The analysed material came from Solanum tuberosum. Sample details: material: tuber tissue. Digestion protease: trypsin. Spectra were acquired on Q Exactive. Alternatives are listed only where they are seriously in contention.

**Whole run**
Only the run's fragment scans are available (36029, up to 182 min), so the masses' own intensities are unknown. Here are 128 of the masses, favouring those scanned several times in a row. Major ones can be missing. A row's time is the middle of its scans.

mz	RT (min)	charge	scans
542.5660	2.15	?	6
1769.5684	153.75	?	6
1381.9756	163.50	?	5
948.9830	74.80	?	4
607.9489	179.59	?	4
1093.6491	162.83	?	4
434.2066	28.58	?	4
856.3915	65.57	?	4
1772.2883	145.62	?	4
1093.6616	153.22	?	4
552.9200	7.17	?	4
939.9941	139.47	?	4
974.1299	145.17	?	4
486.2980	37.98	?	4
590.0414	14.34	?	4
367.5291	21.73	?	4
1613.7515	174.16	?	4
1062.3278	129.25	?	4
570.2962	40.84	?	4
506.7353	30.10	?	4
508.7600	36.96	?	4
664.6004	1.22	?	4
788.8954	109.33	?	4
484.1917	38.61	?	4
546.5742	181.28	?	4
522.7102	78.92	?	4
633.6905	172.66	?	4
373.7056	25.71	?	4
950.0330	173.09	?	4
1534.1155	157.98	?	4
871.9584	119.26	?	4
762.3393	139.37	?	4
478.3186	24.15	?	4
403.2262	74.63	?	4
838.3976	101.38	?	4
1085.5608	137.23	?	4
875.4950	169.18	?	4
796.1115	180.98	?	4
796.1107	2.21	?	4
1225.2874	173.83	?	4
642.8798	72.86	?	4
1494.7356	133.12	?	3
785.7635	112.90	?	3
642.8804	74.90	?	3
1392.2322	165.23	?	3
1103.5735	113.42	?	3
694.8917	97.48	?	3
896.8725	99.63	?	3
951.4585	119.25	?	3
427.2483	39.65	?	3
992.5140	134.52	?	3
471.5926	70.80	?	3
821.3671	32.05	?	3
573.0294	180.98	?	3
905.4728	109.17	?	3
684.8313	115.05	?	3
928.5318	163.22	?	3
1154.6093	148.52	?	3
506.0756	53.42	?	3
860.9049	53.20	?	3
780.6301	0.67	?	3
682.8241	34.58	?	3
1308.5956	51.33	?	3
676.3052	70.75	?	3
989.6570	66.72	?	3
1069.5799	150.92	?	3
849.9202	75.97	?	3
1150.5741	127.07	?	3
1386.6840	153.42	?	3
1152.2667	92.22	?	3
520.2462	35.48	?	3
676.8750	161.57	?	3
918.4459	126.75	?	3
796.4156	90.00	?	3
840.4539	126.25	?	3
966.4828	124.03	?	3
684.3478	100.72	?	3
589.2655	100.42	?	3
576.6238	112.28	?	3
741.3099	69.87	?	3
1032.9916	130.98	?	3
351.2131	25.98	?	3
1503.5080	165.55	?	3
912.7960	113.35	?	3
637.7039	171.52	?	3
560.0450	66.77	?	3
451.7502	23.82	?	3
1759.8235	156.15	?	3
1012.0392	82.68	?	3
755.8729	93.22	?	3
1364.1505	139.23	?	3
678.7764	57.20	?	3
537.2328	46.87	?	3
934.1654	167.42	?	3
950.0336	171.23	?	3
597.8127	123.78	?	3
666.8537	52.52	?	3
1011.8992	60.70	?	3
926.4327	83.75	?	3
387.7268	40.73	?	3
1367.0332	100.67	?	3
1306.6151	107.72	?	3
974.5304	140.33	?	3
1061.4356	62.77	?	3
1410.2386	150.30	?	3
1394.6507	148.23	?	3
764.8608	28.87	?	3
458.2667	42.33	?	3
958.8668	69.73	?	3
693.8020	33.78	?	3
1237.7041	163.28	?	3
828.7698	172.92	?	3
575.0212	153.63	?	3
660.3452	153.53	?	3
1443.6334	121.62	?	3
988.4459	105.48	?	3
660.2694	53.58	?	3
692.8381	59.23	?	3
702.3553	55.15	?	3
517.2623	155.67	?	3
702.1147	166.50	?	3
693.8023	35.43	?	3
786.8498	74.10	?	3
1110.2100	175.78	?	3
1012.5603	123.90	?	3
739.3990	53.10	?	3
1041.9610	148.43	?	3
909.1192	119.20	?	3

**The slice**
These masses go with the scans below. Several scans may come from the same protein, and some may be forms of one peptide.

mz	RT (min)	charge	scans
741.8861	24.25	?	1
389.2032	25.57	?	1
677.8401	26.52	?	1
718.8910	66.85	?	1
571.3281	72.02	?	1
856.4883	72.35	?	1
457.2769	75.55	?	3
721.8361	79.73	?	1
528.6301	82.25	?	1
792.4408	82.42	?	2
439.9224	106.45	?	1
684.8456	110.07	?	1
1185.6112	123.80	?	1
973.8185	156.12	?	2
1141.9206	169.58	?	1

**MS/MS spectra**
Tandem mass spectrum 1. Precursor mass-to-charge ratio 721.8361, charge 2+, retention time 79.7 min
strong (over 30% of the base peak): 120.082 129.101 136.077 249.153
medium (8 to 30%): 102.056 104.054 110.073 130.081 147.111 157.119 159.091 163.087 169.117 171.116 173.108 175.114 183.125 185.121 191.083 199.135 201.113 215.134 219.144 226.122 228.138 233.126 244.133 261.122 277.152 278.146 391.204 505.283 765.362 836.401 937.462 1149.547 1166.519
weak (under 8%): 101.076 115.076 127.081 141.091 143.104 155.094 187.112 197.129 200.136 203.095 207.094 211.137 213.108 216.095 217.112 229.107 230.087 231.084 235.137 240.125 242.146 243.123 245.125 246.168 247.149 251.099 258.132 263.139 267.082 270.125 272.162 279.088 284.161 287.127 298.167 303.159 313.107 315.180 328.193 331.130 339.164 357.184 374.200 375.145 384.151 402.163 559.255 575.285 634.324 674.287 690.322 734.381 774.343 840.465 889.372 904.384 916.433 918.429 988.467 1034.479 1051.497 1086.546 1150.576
Peaks accounted for:
147.11: y1 +K
505.28: y4 +NLM
634.32: y5 +E
765.36: y6 +M
836.40: y7 +A
937.46: y8 +T
1051.50: y9 +N
1166.52: y10 +D
277.15: b2 +LY
129.10: y1-H2O
261.12: y2-NH3
1034.48: y9-NH3
402.16: int. DNTA
102.06: immonium E
104.05: immonium M
136.08: immonium Y
Candidates:
  LYDNTAMENLMK [99%]
Protein: Aminoacylase (KY290_009186, A0ABQ7WAJ2)

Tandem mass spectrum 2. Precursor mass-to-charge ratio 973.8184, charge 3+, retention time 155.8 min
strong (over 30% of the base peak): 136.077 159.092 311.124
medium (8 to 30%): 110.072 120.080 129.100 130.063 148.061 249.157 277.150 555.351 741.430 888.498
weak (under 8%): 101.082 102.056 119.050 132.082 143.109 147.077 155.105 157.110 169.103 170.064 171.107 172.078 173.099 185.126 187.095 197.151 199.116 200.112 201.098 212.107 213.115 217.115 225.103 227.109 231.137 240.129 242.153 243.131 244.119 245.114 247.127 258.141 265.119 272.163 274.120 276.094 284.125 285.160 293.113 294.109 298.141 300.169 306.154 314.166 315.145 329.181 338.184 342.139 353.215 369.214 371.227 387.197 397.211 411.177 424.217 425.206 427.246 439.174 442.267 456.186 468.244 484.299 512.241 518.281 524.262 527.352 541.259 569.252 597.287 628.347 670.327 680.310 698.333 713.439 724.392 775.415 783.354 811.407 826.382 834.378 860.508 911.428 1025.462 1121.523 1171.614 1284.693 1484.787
Peaks accounted for:
148.06: y1 +E
311.12: y2 +Y
834.38: y6
1121.52: y9 +SSL
258.14: b2 +KE
371.23: b3 +I
442.27: b4 +A
555.35: b5 +L
741.43: b6 +W
888.50: b7 +F
1171.61: b10 +PEG
1284.69: b11 +I
1484.79: b13 +AE
293.11: y2-H2O
353.22: b3-H2O
527.35: a5
713.44: a6
860.51: a7
274.12: int. SW
284.13: int. PEG
300.17: int. LW
315.15: int. WQ
338.18: int. SLH
397.21: int. PEGI
411.18: int. HSW
468.24: int. PEGIA
524.26: int. LHSW
597.29: int. PEGIAE
102.06: immonium E
110.07: immonium H
120.08: immonium F
136.08: immonium Y
159.09: immonium W
Candidates:
  KEIALWFPEGIAEWQSSLHSWIYE [99%]
Protein: Nucleoside diphosphate kinase (KY290_019527, A0ABQ7VHA0)

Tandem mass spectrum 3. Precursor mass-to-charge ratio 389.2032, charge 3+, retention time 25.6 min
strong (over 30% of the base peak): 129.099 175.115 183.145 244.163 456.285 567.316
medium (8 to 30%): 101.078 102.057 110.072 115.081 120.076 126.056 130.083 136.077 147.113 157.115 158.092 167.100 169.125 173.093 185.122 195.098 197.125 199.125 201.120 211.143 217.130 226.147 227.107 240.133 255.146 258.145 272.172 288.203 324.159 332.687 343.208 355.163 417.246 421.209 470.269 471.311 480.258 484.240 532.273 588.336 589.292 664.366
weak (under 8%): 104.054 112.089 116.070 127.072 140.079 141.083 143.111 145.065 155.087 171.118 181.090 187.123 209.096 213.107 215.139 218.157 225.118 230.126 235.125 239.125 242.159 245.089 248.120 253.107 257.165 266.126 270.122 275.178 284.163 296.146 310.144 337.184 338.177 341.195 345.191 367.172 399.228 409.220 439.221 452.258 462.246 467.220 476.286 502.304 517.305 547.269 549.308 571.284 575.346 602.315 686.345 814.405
Peaks accounted for:
288.20: y2 +IR
417.25: y3 +E
532.27: y4 +D
589.29: y5 +G
686.35: y6 +P
814.41: y8 +GA
215.14: b2 +LT
409.22: b4 +HG
480.26: b5 +A
158.09: y1-NH3
571.28: y5-H2O
462.25: b5-H2O
102.06: immonium E
110.07: immonium H
Candidates:
  LTHGAPGDEIR [90%]
Protein: superoxide dismutase (KY290_008369, A0ABQ7W890)

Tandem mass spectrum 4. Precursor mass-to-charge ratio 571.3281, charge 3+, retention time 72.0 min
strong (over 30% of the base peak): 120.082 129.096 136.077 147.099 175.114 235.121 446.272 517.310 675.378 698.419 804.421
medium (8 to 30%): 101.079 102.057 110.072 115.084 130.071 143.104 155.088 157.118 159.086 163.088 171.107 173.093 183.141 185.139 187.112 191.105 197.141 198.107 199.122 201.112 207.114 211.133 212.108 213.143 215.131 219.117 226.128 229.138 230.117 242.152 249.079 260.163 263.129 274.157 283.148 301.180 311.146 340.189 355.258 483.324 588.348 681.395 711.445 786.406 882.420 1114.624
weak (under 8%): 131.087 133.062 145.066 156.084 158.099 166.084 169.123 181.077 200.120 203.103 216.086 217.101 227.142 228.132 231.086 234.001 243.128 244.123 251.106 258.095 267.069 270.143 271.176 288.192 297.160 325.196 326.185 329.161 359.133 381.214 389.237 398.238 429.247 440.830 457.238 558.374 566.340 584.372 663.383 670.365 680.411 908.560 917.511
Peaks accounted for:
446.27: y4
517.31: y5 +A
588.35: y6 +A
675.38: y7 +S
804.42: y8 +E
917.51: y9 +L
483.32: b5
584.37: b6 +T
698.42: b7 +N
398.24: b8²⁺ +P
908.56: b9 +L
271.18: y2-NH3
429.25: y4-NH3
786.41: y8-H2O
680.41: b7-H2O
681.40: b7-NH3
389.24: b8-H2O²⁺
242.15: int. IGA
340.19: int. PLE
Candidates:
  KIIGATNPLESAAGTIR [99%]
Protein: Nucleoside diphosphate kinase (KY290_019527, A0ABQ7VHA0)

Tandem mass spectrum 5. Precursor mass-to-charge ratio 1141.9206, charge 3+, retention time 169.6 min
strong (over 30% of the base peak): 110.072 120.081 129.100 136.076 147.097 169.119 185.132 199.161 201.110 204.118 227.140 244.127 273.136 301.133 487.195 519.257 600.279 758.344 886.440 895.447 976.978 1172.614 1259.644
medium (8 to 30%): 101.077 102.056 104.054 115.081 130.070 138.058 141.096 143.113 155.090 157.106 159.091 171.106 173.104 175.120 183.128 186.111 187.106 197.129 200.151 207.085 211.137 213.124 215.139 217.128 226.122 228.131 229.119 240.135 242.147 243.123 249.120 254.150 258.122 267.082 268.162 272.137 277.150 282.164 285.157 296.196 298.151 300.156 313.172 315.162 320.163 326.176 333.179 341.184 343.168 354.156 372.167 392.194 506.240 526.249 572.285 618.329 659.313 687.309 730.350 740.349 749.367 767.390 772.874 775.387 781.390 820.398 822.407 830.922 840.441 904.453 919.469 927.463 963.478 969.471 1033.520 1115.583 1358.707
Peaks accounted for:
333.18: y3 +EGK
519.26: y4 +W
618.33: y5 +V
749.37: y6 +M
820.40: y7 +A
919.47: y8 +V
1115.58: y10 +PV
1172.61: y11 +G
1259.64: y12 +S
1358.71: y13 +V
301.13: b2 +HY
372.17: b3 +A
487.20: b4 +D
600.28: b5 +L
687.31: b6 +S
758.34: b7 +A
886.44: b8 +K
781.39: b14²⁺
830.92: b15²⁺ +V
895.45: b16²⁺ +E
976.98: b17²⁺ +Y
1033.52: b18²⁺ +I
187.11: y2-NH3
315.16: y3-H2O
354.16: b3-H2O
740.35: b7-H2O
772.87: b14-NH3²⁺
822.41: b15-NH3²⁺
273.14: a2
572.29: a5
659.31: a6
730.35: a7
197.13: int. PV
229.12: int. DL
244.13: int. VSG
254.15: int. GPV
285.16: int. NGL
296.20: int. PVV
300.16: int. ADL
341.18: int. VSGP
392.19: int. PFF
506.24: int. PFFN
102.06: immonium E
104.05: immonium M
110.07: immonium H
120.08: immonium F
136.08: immonium Y
159.09: immonium W
Candidates:
  HYADLSAKPFFNGLVEYIVSGPVVAMVWEGK [99%]
Protein: Nucleoside diphosphate kinase (KY290_019527, A0ABQ7VHA0)

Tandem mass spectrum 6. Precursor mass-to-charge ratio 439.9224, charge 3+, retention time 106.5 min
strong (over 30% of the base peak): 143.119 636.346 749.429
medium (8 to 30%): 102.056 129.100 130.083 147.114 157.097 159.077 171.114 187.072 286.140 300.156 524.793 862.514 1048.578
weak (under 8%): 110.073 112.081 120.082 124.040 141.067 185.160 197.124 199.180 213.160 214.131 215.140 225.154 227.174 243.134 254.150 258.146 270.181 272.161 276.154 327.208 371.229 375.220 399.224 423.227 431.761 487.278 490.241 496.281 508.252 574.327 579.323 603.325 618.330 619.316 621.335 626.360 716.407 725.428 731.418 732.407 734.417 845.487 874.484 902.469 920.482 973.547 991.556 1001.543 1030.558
Peaks accounted for:
147.11: y1 +K
276.15: y2 +E
423.23: y3 +F
579.32: y4 +R
636.35: y5 +G
749.43: y6 +I
375.22: y6²⁺
862.51: y7 +I
431.76: y7²⁺
991.56: y8 +E
496.28: y8²⁺
1048.58: y9 +G
524.79: y9²⁺
574.33: y10²⁺ +V
171.11: b2 +GL
270.18: b3 +V
258.15: y2-H2O
618.33: y5-H2O
619.32: y5-NH3
731.42: y6-H2O
732.41: y6-NH3
845.49: y7-NH3
973.55: y8-H2O
487.28: y8-H2O²⁺
1030.56: y9-H2O
143.12: a2
157.10: int. VG
159.08: int. GE-CO
187.07: int. GE
199.18: int. II-CO
213.16: int. LV
214.13: int. GR
215.14: int. EI-CO
227.17: int. II
243.13: int. EI
286.14: int. VGE
300.16: int. GEI
399.22: int. LVGE
490.24: int. GRFE
102.06: immonium E
120.08: immonium F
Candidates:
  GLVGEIIGRFEK [99%]
Protein: Nucleoside diphosphate kinase (KY290_019527, A0ABQ7VHA0)

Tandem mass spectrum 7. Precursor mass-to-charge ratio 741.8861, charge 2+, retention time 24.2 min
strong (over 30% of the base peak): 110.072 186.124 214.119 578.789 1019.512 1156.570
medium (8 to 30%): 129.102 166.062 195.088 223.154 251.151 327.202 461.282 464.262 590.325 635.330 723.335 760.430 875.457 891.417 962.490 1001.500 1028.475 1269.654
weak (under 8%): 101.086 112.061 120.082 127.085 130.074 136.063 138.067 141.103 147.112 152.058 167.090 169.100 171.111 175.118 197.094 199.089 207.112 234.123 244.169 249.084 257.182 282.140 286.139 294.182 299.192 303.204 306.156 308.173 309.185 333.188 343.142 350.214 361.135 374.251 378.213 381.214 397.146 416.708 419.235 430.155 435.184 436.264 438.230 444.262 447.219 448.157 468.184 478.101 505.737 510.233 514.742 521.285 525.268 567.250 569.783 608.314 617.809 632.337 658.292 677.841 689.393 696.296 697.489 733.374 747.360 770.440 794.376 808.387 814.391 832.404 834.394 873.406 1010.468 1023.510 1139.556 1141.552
Peaks accounted for:
147.11: y1 +K
374.25: y3 +AR
461.28: y4 +S
590.33: y5 +E
689.39: y6 +V
760.43: y7 +A
875.46: y8 +D
438.23: y8²⁺
962.49: y9 +S
1019.51: y10 +G
1156.57: y11 +H
578.79: y11²⁺
1269.65: y12 +I
635.33: y12²⁺
214.12: b2 +NV
327.20: b3 +I
464.26: b4 +H
521.29: b5 +G
608.31: b6 +S
723.34: b7 +D
794.38: b8 +A
129.10: y1-H2O
1001.50: y10-H2O
569.78: y11-H2O²⁺
197.09: b2-NH3
186.12: a2
436.26: a4
733.37: prec-NH3²⁺
171.11: int. AV
195.09: int. HG
223.15: int. IH-CO
251.15: int. IH
286.14: int. DAV
308.17: int. IHG
397.15: int. HGSD
110.07: immonium H
Candidates:
  NVIHGSDAVESARK [99%]
Protein: Nucleoside diphosphate kinase (KY290_019527, A0ABQ7VHA0)

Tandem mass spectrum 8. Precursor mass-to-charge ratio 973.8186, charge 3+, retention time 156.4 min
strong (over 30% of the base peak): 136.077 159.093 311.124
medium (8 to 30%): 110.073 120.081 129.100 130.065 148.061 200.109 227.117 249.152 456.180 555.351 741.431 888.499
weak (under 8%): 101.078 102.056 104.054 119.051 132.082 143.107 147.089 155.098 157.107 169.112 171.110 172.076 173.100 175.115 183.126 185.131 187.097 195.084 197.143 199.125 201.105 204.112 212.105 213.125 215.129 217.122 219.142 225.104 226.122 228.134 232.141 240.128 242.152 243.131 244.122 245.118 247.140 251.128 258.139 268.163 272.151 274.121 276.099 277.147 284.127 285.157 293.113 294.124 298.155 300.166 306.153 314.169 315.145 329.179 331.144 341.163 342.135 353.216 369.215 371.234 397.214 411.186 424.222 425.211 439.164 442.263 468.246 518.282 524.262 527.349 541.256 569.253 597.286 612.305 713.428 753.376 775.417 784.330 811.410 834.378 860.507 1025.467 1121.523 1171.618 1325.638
The same precursor as scan 2. Recurring here: scan 2's b5, b6, b7, b10, y1, y2, y6 and y9.
Peaks accounted for:
148.06: y1 +E
311.12: y2 +Y
834.38: y6
1121.52: y9 +SSL
371.23: b3 +KEI
442.26: b4 +A
555.35: b5 +L
741.43: b6 +W
888.50: b7 +F
1171.62: b10 +PEG
293.11: y2-H2O
353.22: b3-H2O
213.13: b4-NH3²⁺
860.51: a7
185.13: int. IA
242.15: int. GIA
274.12: int. SW
314.17: int. EIA
315.15: int. WQ
468.25: int. PEGIA
524.26: int. LHSW
597.29: int. PEGIAE
102.06: immonium E
110.07: immonium H
120.08: immonium F
136.08: immonium Y
159.09: immonium W
Candidates:
  KEIALWFPEGIAEWQSSLHSWIYE [90%]
Protein: Nucleoside diphosphate kinase (KY290_019527, A0ABQ7VHA0)

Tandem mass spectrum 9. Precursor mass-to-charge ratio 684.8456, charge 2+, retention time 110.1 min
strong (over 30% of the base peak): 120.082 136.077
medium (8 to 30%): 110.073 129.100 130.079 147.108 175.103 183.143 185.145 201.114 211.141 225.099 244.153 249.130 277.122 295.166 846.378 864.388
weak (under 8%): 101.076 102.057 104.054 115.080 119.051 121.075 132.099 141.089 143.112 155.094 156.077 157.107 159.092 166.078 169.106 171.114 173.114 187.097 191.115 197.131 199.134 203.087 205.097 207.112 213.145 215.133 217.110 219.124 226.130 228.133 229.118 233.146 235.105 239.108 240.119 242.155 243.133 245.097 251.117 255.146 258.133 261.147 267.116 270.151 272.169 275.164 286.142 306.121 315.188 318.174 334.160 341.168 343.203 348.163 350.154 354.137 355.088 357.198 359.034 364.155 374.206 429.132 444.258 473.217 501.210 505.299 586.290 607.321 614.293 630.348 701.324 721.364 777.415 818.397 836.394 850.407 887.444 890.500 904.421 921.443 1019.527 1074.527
Peaks accounted for:
630.35: y6
777.42: y7 +F
890.50: y8 +L
203.09: b2 +MA
350.15: b3 +F
102.06: immonium E
104.05: immonium M
120.08: immonium F
Candidates:
  MAFELFTDVAPK [50%]
  none of these [50%]
Protein: PPIase cyclophilin-type domain-containing protein (KY290_015697, A0ABQ7VT83), if the peptide is right

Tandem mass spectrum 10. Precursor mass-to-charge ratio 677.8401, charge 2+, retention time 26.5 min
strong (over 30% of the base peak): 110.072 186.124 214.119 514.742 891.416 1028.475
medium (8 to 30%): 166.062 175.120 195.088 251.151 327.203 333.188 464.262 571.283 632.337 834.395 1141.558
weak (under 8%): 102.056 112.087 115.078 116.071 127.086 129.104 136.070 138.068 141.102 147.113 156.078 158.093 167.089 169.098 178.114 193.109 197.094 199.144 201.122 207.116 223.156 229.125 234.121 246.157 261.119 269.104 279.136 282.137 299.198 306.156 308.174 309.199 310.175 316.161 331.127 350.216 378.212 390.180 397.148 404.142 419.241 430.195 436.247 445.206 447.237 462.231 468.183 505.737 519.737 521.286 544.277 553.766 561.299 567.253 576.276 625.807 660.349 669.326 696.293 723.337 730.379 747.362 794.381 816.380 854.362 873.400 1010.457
Against scan 7, the neutral mass is about 128.09 Da lighter. Recurring here: scan 7's b2, b3, b4, b5, b7 and b8. Shifted by that mass: scan 7's y3 to 246.16 (y2 here), y4 to 333.19 (y3 here), y5 to 462.23 (y4 here), y6 to 561.30 (y5 here), y7 to 632.34 (y6 here).
Peaks accounted for:
175.12: y1 +R
246.16: y2 +A
333.19: y3 +S
462.23: y4 +E
561.30: y5 +V
632.34: y6 +A
747.36: y7 +D
834.40: y8 +S
891.42: y9 +G
1028.48: y10 +H
514.74: y10²⁺
1141.56: y11 +I
571.28: y11²⁺
214.12: b2 +NV
327.20: b3 +I
464.26: b4 +H
521.29: b5 +G
723.34: b7 +SD
794.38: b8 +A
158.09: y1-NH3
316.16: y3-NH3
445.21: y4-NH3
544.28: y5-NH3
816.38: y8-H2O
873.40: y9-H2O
1010.46: y10-H2O
505.74: y10-H2O²⁺
197.09: b2-NH3
310.18: b3-NH3
447.24: b4-NH3
186.12: a2
669.33: prec-NH3²⁺
195.09: int. HG
223.16: int. IH-CO
251.15: int. IH
308.17: int. IHG
331.13: int. GSDA
350.22: int. VIH
397.15: int. HGSD
102.06: immonium E
110.07: immonium H
112.09: immonium R-NH3
Candidates:
  NVIHGSDAVESAR [99%]
Protein: Nucleoside diphosphate kinase (KY290_019527, A0ABQ7VHA0)

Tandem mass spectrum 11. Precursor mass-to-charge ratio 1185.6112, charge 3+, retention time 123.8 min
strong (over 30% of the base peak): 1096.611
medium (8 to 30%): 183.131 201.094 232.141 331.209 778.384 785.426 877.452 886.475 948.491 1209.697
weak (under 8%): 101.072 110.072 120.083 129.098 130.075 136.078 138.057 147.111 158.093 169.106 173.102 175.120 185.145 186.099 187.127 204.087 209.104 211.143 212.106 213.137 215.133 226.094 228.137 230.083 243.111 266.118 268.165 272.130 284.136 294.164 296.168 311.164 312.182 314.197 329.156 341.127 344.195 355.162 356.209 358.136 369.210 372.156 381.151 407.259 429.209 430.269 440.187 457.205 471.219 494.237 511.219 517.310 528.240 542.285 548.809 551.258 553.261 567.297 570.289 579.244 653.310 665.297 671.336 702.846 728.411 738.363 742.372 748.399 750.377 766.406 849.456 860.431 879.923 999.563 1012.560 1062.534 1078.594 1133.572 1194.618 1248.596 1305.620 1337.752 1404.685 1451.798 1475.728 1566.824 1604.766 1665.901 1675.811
Peaks accounted for:
175.12: y1 +R
232.14: y2 +G
331.21: y3 +V
517.31: y5 +SV
728.41: y7 +PN
785.43: y8 +G
886.48: y9 +T
999.56: y10 +L
1096.61: y11 +P
548.81: y11²⁺
1209.70: y12 +I
1337.75: y13 +Q
1451.80: y14 +N
1566.82: y15 +D
1665.90: y16 +V
209.10: b2 +HA
381.15: b4 +GD
494.24: b5 +L
551.26: b6 +G
665.30: b7 +N
778.38: b8 +I
877.45: b9 +V
948.49: b10 +A
1062.53: b11 +N
1133.57: b12 +A
1248.60: b13 +D
1305.62: b14 +G
653.31: b14²⁺
1404.69: b15 +V
702.85: b15²⁺
1475.73: b16 +A
738.36: b16²⁺
1604.77: b17 +E
1675.81: b18 +A
158.09: y1-NH3
1078.59: y11-H2O
860.43: b9-NH3
879.92: b19-H2O²⁺
849.46: a9
211.14: int. IP
228.14: int. NI
243.11: int. NQ
358.14: int. DNQ
457.21: int. VDNQ
471.22: int. DNQI
101.07: immonium Q
110.07: immonium H
Candidates:
  HAGDLGNIVANADGVAEATLVDNQIPLTGPNSVVGR [99%]
Protein: superoxide dismutase (KY290_008369, A0ABQ7W890)

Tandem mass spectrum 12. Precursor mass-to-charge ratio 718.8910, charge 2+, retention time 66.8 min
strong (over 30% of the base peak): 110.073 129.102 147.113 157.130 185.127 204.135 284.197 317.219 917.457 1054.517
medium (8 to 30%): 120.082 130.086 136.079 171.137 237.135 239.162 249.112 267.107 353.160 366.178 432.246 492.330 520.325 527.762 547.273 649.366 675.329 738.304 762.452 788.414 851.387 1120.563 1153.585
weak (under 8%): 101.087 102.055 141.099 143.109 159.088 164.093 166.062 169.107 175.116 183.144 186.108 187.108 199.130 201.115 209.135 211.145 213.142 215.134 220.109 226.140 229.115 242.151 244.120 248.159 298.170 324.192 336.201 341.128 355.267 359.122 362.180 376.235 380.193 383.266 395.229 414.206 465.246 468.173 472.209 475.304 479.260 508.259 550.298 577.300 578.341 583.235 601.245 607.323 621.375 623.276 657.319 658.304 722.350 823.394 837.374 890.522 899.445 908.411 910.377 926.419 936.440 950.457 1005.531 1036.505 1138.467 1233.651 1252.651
Peaks accounted for:
147.11: y1 +K
204.14: y2 +G
317.22: y3 +L
432.25: y4 +D
547.27: y5 +D
675.33: y6 +Q
788.41: y7 +L
917.46: y8 +E
1054.52: y9 +H
527.76: y9²⁺
1153.59: y10 +V
577.30: y10²⁺
1252.65: y11 +V
185.13: b2 +AL
284.20: b3 +V
383.27: b4 +V
520.33: b5 +H
649.37: b6 +E
762.45: b7 +L
1005.53: b9 +QD
1120.56: b10 +D
1233.65: b11 +L
129.10: y1-H2O
130.09: y1-NH3
187.11: y2-NH3
657.32: y6-H2O
658.30: y6-NH3
899.45: y8-H2O
1036.51: y9-H2O
492.33: a5
621.38: a6
237.14: int. VH
242.15: int. LQ
267.11: int. HE
336.20: int. VVH
359.12: int. QDD
362.18: int. HEL-H2O
366.18: int. VHE
380.19: int. HEL
465.25: int. VVHE
479.26: int. VHEL
102.06: immonium E
110.07: immonium H
Candidates:
  ALVVHELQDDLGK [99%]
Protein: superoxide dismutase (KY290_008369, A0ABQ7W890)

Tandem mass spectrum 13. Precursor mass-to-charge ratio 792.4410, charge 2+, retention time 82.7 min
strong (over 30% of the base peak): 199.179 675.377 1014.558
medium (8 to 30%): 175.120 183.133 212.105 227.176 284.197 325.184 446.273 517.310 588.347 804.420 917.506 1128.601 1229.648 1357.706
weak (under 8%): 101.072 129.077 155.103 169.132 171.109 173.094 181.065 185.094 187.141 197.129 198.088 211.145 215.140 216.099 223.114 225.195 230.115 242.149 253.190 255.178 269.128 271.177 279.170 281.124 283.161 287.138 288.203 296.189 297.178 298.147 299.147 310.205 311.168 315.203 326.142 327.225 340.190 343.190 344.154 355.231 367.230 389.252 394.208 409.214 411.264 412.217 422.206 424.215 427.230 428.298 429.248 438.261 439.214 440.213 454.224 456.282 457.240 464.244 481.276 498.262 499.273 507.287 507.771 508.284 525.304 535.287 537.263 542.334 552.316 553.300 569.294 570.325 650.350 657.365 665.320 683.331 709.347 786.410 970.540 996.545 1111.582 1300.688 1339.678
Compared with scan 4, the neutral mass is about 128.10 Da lighter. Recurring here: that scan's y4, y5, y6, y7, y8 and y9. Shifted by that mass: scan 4's b5 to 355.23 (b4 here), b6 to 456.28 (b5 here), b7 to 570.33 (b6 here).
Peaks accounted for:
175.12: y1 +R
288.20: y2 +I
389.25: y3 +T
446.27: y4 +G
517.31: y5 +A
588.35: y6 +A
675.38: y7 +S
804.42: y8 +E
917.51: y9 +L
1014.56: y10 +P
1128.60: y11 +N
1229.65: y12 +T
1300.69: y13 +A
1357.71: y14 +G
227.18: b2 +II
284.20: b3 +G
355.23: b4 +A
456.28: b5 +T
570.33: b6 +N
996.55: b10
271.18: y2-NH3
429.25: y4-NH3
657.37: y7-H2O
786.41: y8-H2O
499.27: y10-NH3²⁺
1111.58: y11-NH3
552.32: b6-H2O
553.30: b6-NH3
650.35: b7-NH3
199.18: a2
542.33: a6
173.09: int. AT
197.13: int. TI-H2O
198.09: int. TN-H2O
211.15: int. PL
212.11: int. NP
215.14: int. TI
216.10: int. TN
230.12: int. GAT
242.15: int. IGA
287.14: int. ATN
340.19: int. PLE
344.15: int. GATN
569.29: int. PLESAA
Candidates:
  IIGATNPLESAAGTIR [99%]
Protein: Nucleoside diphosphate kinase (KY290_019527, A0ABQ7VHA0)

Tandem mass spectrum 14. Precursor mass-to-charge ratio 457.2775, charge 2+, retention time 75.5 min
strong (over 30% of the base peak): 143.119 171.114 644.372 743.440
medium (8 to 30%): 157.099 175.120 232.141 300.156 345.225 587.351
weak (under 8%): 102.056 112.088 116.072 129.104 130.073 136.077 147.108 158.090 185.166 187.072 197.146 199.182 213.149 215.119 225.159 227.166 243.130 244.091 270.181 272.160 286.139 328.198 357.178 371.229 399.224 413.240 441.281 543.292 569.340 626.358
Against scan 6, this peptide measures about 404.20 Da lighter. Recurring here: scan 6's b2 and b3. Moved by the same mass: scan 6's y4 to 175.12 (y1 here), y5 to 232.14 (y2 here), y6 to 345.23 (y3 here), y8 to 587.35 (y5 here), y9 to 644.37 (y6 here).
Peaks accounted for:
175.12: y1 +R
232.14: y2 +G
345.23: y3 +I
587.35: y5 +EI
644.37: y6 +G
743.44: y7 +V
171.11: b2 +GL
270.18: b3 +V
569.34: b6 +GEI
158.09: y1-NH3
328.20: y3-NH3
441.28: y4-NH3
626.36: y6-H2O
143.12: a2
129.10: int. VG-CO
157.10: int. VG
187.07: int. GE
286.14: int. VGE
300.16: int. GEI
399.22: int. LVGE
413.24: int. GEII
102.06: immonium E
112.09: immonium R-NH3
Candidates:
  GLVGEIIGR [99%]
Protein: Nucleoside diphosphate kinase (KY290_019527, A0ABQ7VHA0)

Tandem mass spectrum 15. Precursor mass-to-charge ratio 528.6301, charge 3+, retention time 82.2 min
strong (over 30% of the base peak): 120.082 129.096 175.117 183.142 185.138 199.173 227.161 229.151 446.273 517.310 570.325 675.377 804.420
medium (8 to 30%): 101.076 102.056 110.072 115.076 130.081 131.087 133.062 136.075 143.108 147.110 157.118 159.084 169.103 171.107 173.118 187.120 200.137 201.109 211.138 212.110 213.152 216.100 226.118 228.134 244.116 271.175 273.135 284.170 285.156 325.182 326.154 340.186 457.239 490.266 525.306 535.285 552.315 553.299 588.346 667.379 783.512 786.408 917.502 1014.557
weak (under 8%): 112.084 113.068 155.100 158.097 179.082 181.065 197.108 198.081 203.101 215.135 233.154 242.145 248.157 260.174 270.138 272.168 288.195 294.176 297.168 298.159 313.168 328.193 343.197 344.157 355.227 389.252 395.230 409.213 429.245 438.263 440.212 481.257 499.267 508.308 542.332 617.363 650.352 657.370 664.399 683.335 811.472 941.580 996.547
The same neutral mass as scan 13, at another charge and at about the same time. Recurring here: scan 13's y3, y4, y5, y6, y7, y8, y9 and y10.
Peaks accounted for:
175.12: y1 +R
389.25: y3 +TI
446.27: y4 +G
517.31: y5 +A
588.35: y6 +A
675.38: y7 +S
804.42: y8 +E
917.50: y9 +L
1014.56: y10 +P
570.33: b6
667.38: b7 +P
271.18: y2-NH3
429.25: y4-NH3
657.37: y7-H2O
786.41: y8-H2O
499.27: y10-NH3²⁺
552.32: b6-H2O
553.30: b6-NH3
650.35: b7-NH3
542.33: a6
340.19: int. PLE
343.20: int. IGAT
344.16: int. GATN
102.06: immonium E
Candidates:
  IIGATNPLESAAGTIR [99%]
Protein: Nucleoside diphosphate kinase (KY290_019527, A0ABQ7VHA0)

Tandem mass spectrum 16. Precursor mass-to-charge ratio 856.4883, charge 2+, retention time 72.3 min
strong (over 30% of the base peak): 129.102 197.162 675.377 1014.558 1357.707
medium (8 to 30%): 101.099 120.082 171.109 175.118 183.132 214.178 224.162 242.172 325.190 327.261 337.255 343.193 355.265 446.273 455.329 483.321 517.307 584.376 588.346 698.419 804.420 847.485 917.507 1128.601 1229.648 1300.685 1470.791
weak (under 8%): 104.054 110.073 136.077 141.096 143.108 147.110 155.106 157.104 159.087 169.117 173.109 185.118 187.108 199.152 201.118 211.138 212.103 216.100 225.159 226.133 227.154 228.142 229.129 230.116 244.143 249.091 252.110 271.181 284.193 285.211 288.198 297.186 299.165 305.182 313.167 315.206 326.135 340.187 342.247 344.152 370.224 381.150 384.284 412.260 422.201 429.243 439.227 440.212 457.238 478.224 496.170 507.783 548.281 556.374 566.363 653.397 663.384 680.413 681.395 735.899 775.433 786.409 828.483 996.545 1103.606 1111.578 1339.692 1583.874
Same neutral mass as scan 4, at another charge and at about the same time. The peaks in common include that scan's b6, b7, y4, y5, y6, y7, y8 and y9.
Peaks accounted for:
175.12: y1 +R
446.27: y4 +GTI
517.31: y5 +A
588.35: y6 +A
675.38: y7 +S
804.42: y8 +E
917.51: y9 +L
1014.56: y10 +P
507.78: y10²⁺
1128.60: y11 +N
1229.65: y12 +T
1300.69: y13 +A
1357.71: y14 +G
1470.79: y15 +I
735.90: y15²⁺
1583.87: y16 +I
584.38: b6
698.42: b7 +N
429.24: y4-NH3
786.41: y8-H2O
996.55: y10-H2O
1111.58: y11-NH3
1339.69: y14-H2O
225.16: b2-NH3
337.26: b3-H2O
566.36: b6-H2O
680.41: b7-H2O
681.40: b7-NH3
847.49: prec-H2O²⁺
212.10: int. NP
216.10: int. TN
340.19: int. PLE
Candidates:
  KIIGATNPLESAAGTIR [99%]
Protein: Nucleoside diphosphate kinase (KY290_019527, A0ABQ7VHA0)

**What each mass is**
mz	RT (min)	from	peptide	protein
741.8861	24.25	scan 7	NVIHGSDAVESARK	Nucleoside diphosphate kinase (A0ABQ7VHA0)
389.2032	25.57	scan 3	LTHGAPGDEIR	superoxide dismutase (A0ABQ7W890)
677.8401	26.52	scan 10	NVIHGSDAVESAR	Nucleoside diphosphate kinase (A0ABQ7VHA0)
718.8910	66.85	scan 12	ALVVHELQDDLGK	superoxide dismutase (A0ABQ7W890)
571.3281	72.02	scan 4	KIIGATNPLESAAGTIR	Nucleoside diphosphate kinase (A0ABQ7VHA0)
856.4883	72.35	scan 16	KIIGATNPLESAAGTIR	Nucleoside diphosphate kinase (A0ABQ7VHA0)
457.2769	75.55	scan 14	GLVGEIIGR	Nucleoside diphosphate kinase (A0ABQ7VHA0)
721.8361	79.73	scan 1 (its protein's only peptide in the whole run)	LYDNTAMENLMK	Aminoacylase (A0ABQ7WAJ2) (rests on one peptide)
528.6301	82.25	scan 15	IIGATNPLESAAGTIR	Nucleoside diphosphate kinase (A0ABQ7VHA0)
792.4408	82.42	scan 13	IIGATNPLESAAGTIR	Nucleoside diphosphate kinase (A0ABQ7VHA0)
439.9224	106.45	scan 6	GLVGEIIGRFEK	Nucleoside diphosphate kinase (A0ABQ7VHA0)
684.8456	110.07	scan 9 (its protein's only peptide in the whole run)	MAFELFTDVAPK (only a guess)	PPIase cyclophilin-type domain-containing protein (A0ABQ7VT83), if the peptide is right (rests on one peptide)
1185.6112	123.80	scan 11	HAGDLGNIVANADGVAEATLVDNQIPLTGPNSVVGR	superoxide dismutase (A0ABQ7W890)
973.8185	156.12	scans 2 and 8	KEIALWFPEGIAEWQSSLHSWIYE	Nucleoside diphosphate kinase (A0ABQ7VHA0)
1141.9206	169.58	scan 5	HYADLSAKPFFNGLVEYIVSGPVVAMVWEGK	Nucleoside diphosphate kinase (A0ABQ7VHA0)

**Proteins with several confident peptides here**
- Scans 2, 4, 5, 6, 7, 8, 10, 13, 14, 15 and 16: 8 peptides of Nucleoside diphosphate kinase (KY290_019527, A0ABQ7VHA0). These scans cover residues 16-27, 48-78, 86-102 and 112-148 of its 148 residues.
- Scans 3, 11 and 12: 3 peptides of superoxide dismutase (KY290_008369, A0ABQ7W890). These scans cover residues 129-188 of its 396 residues.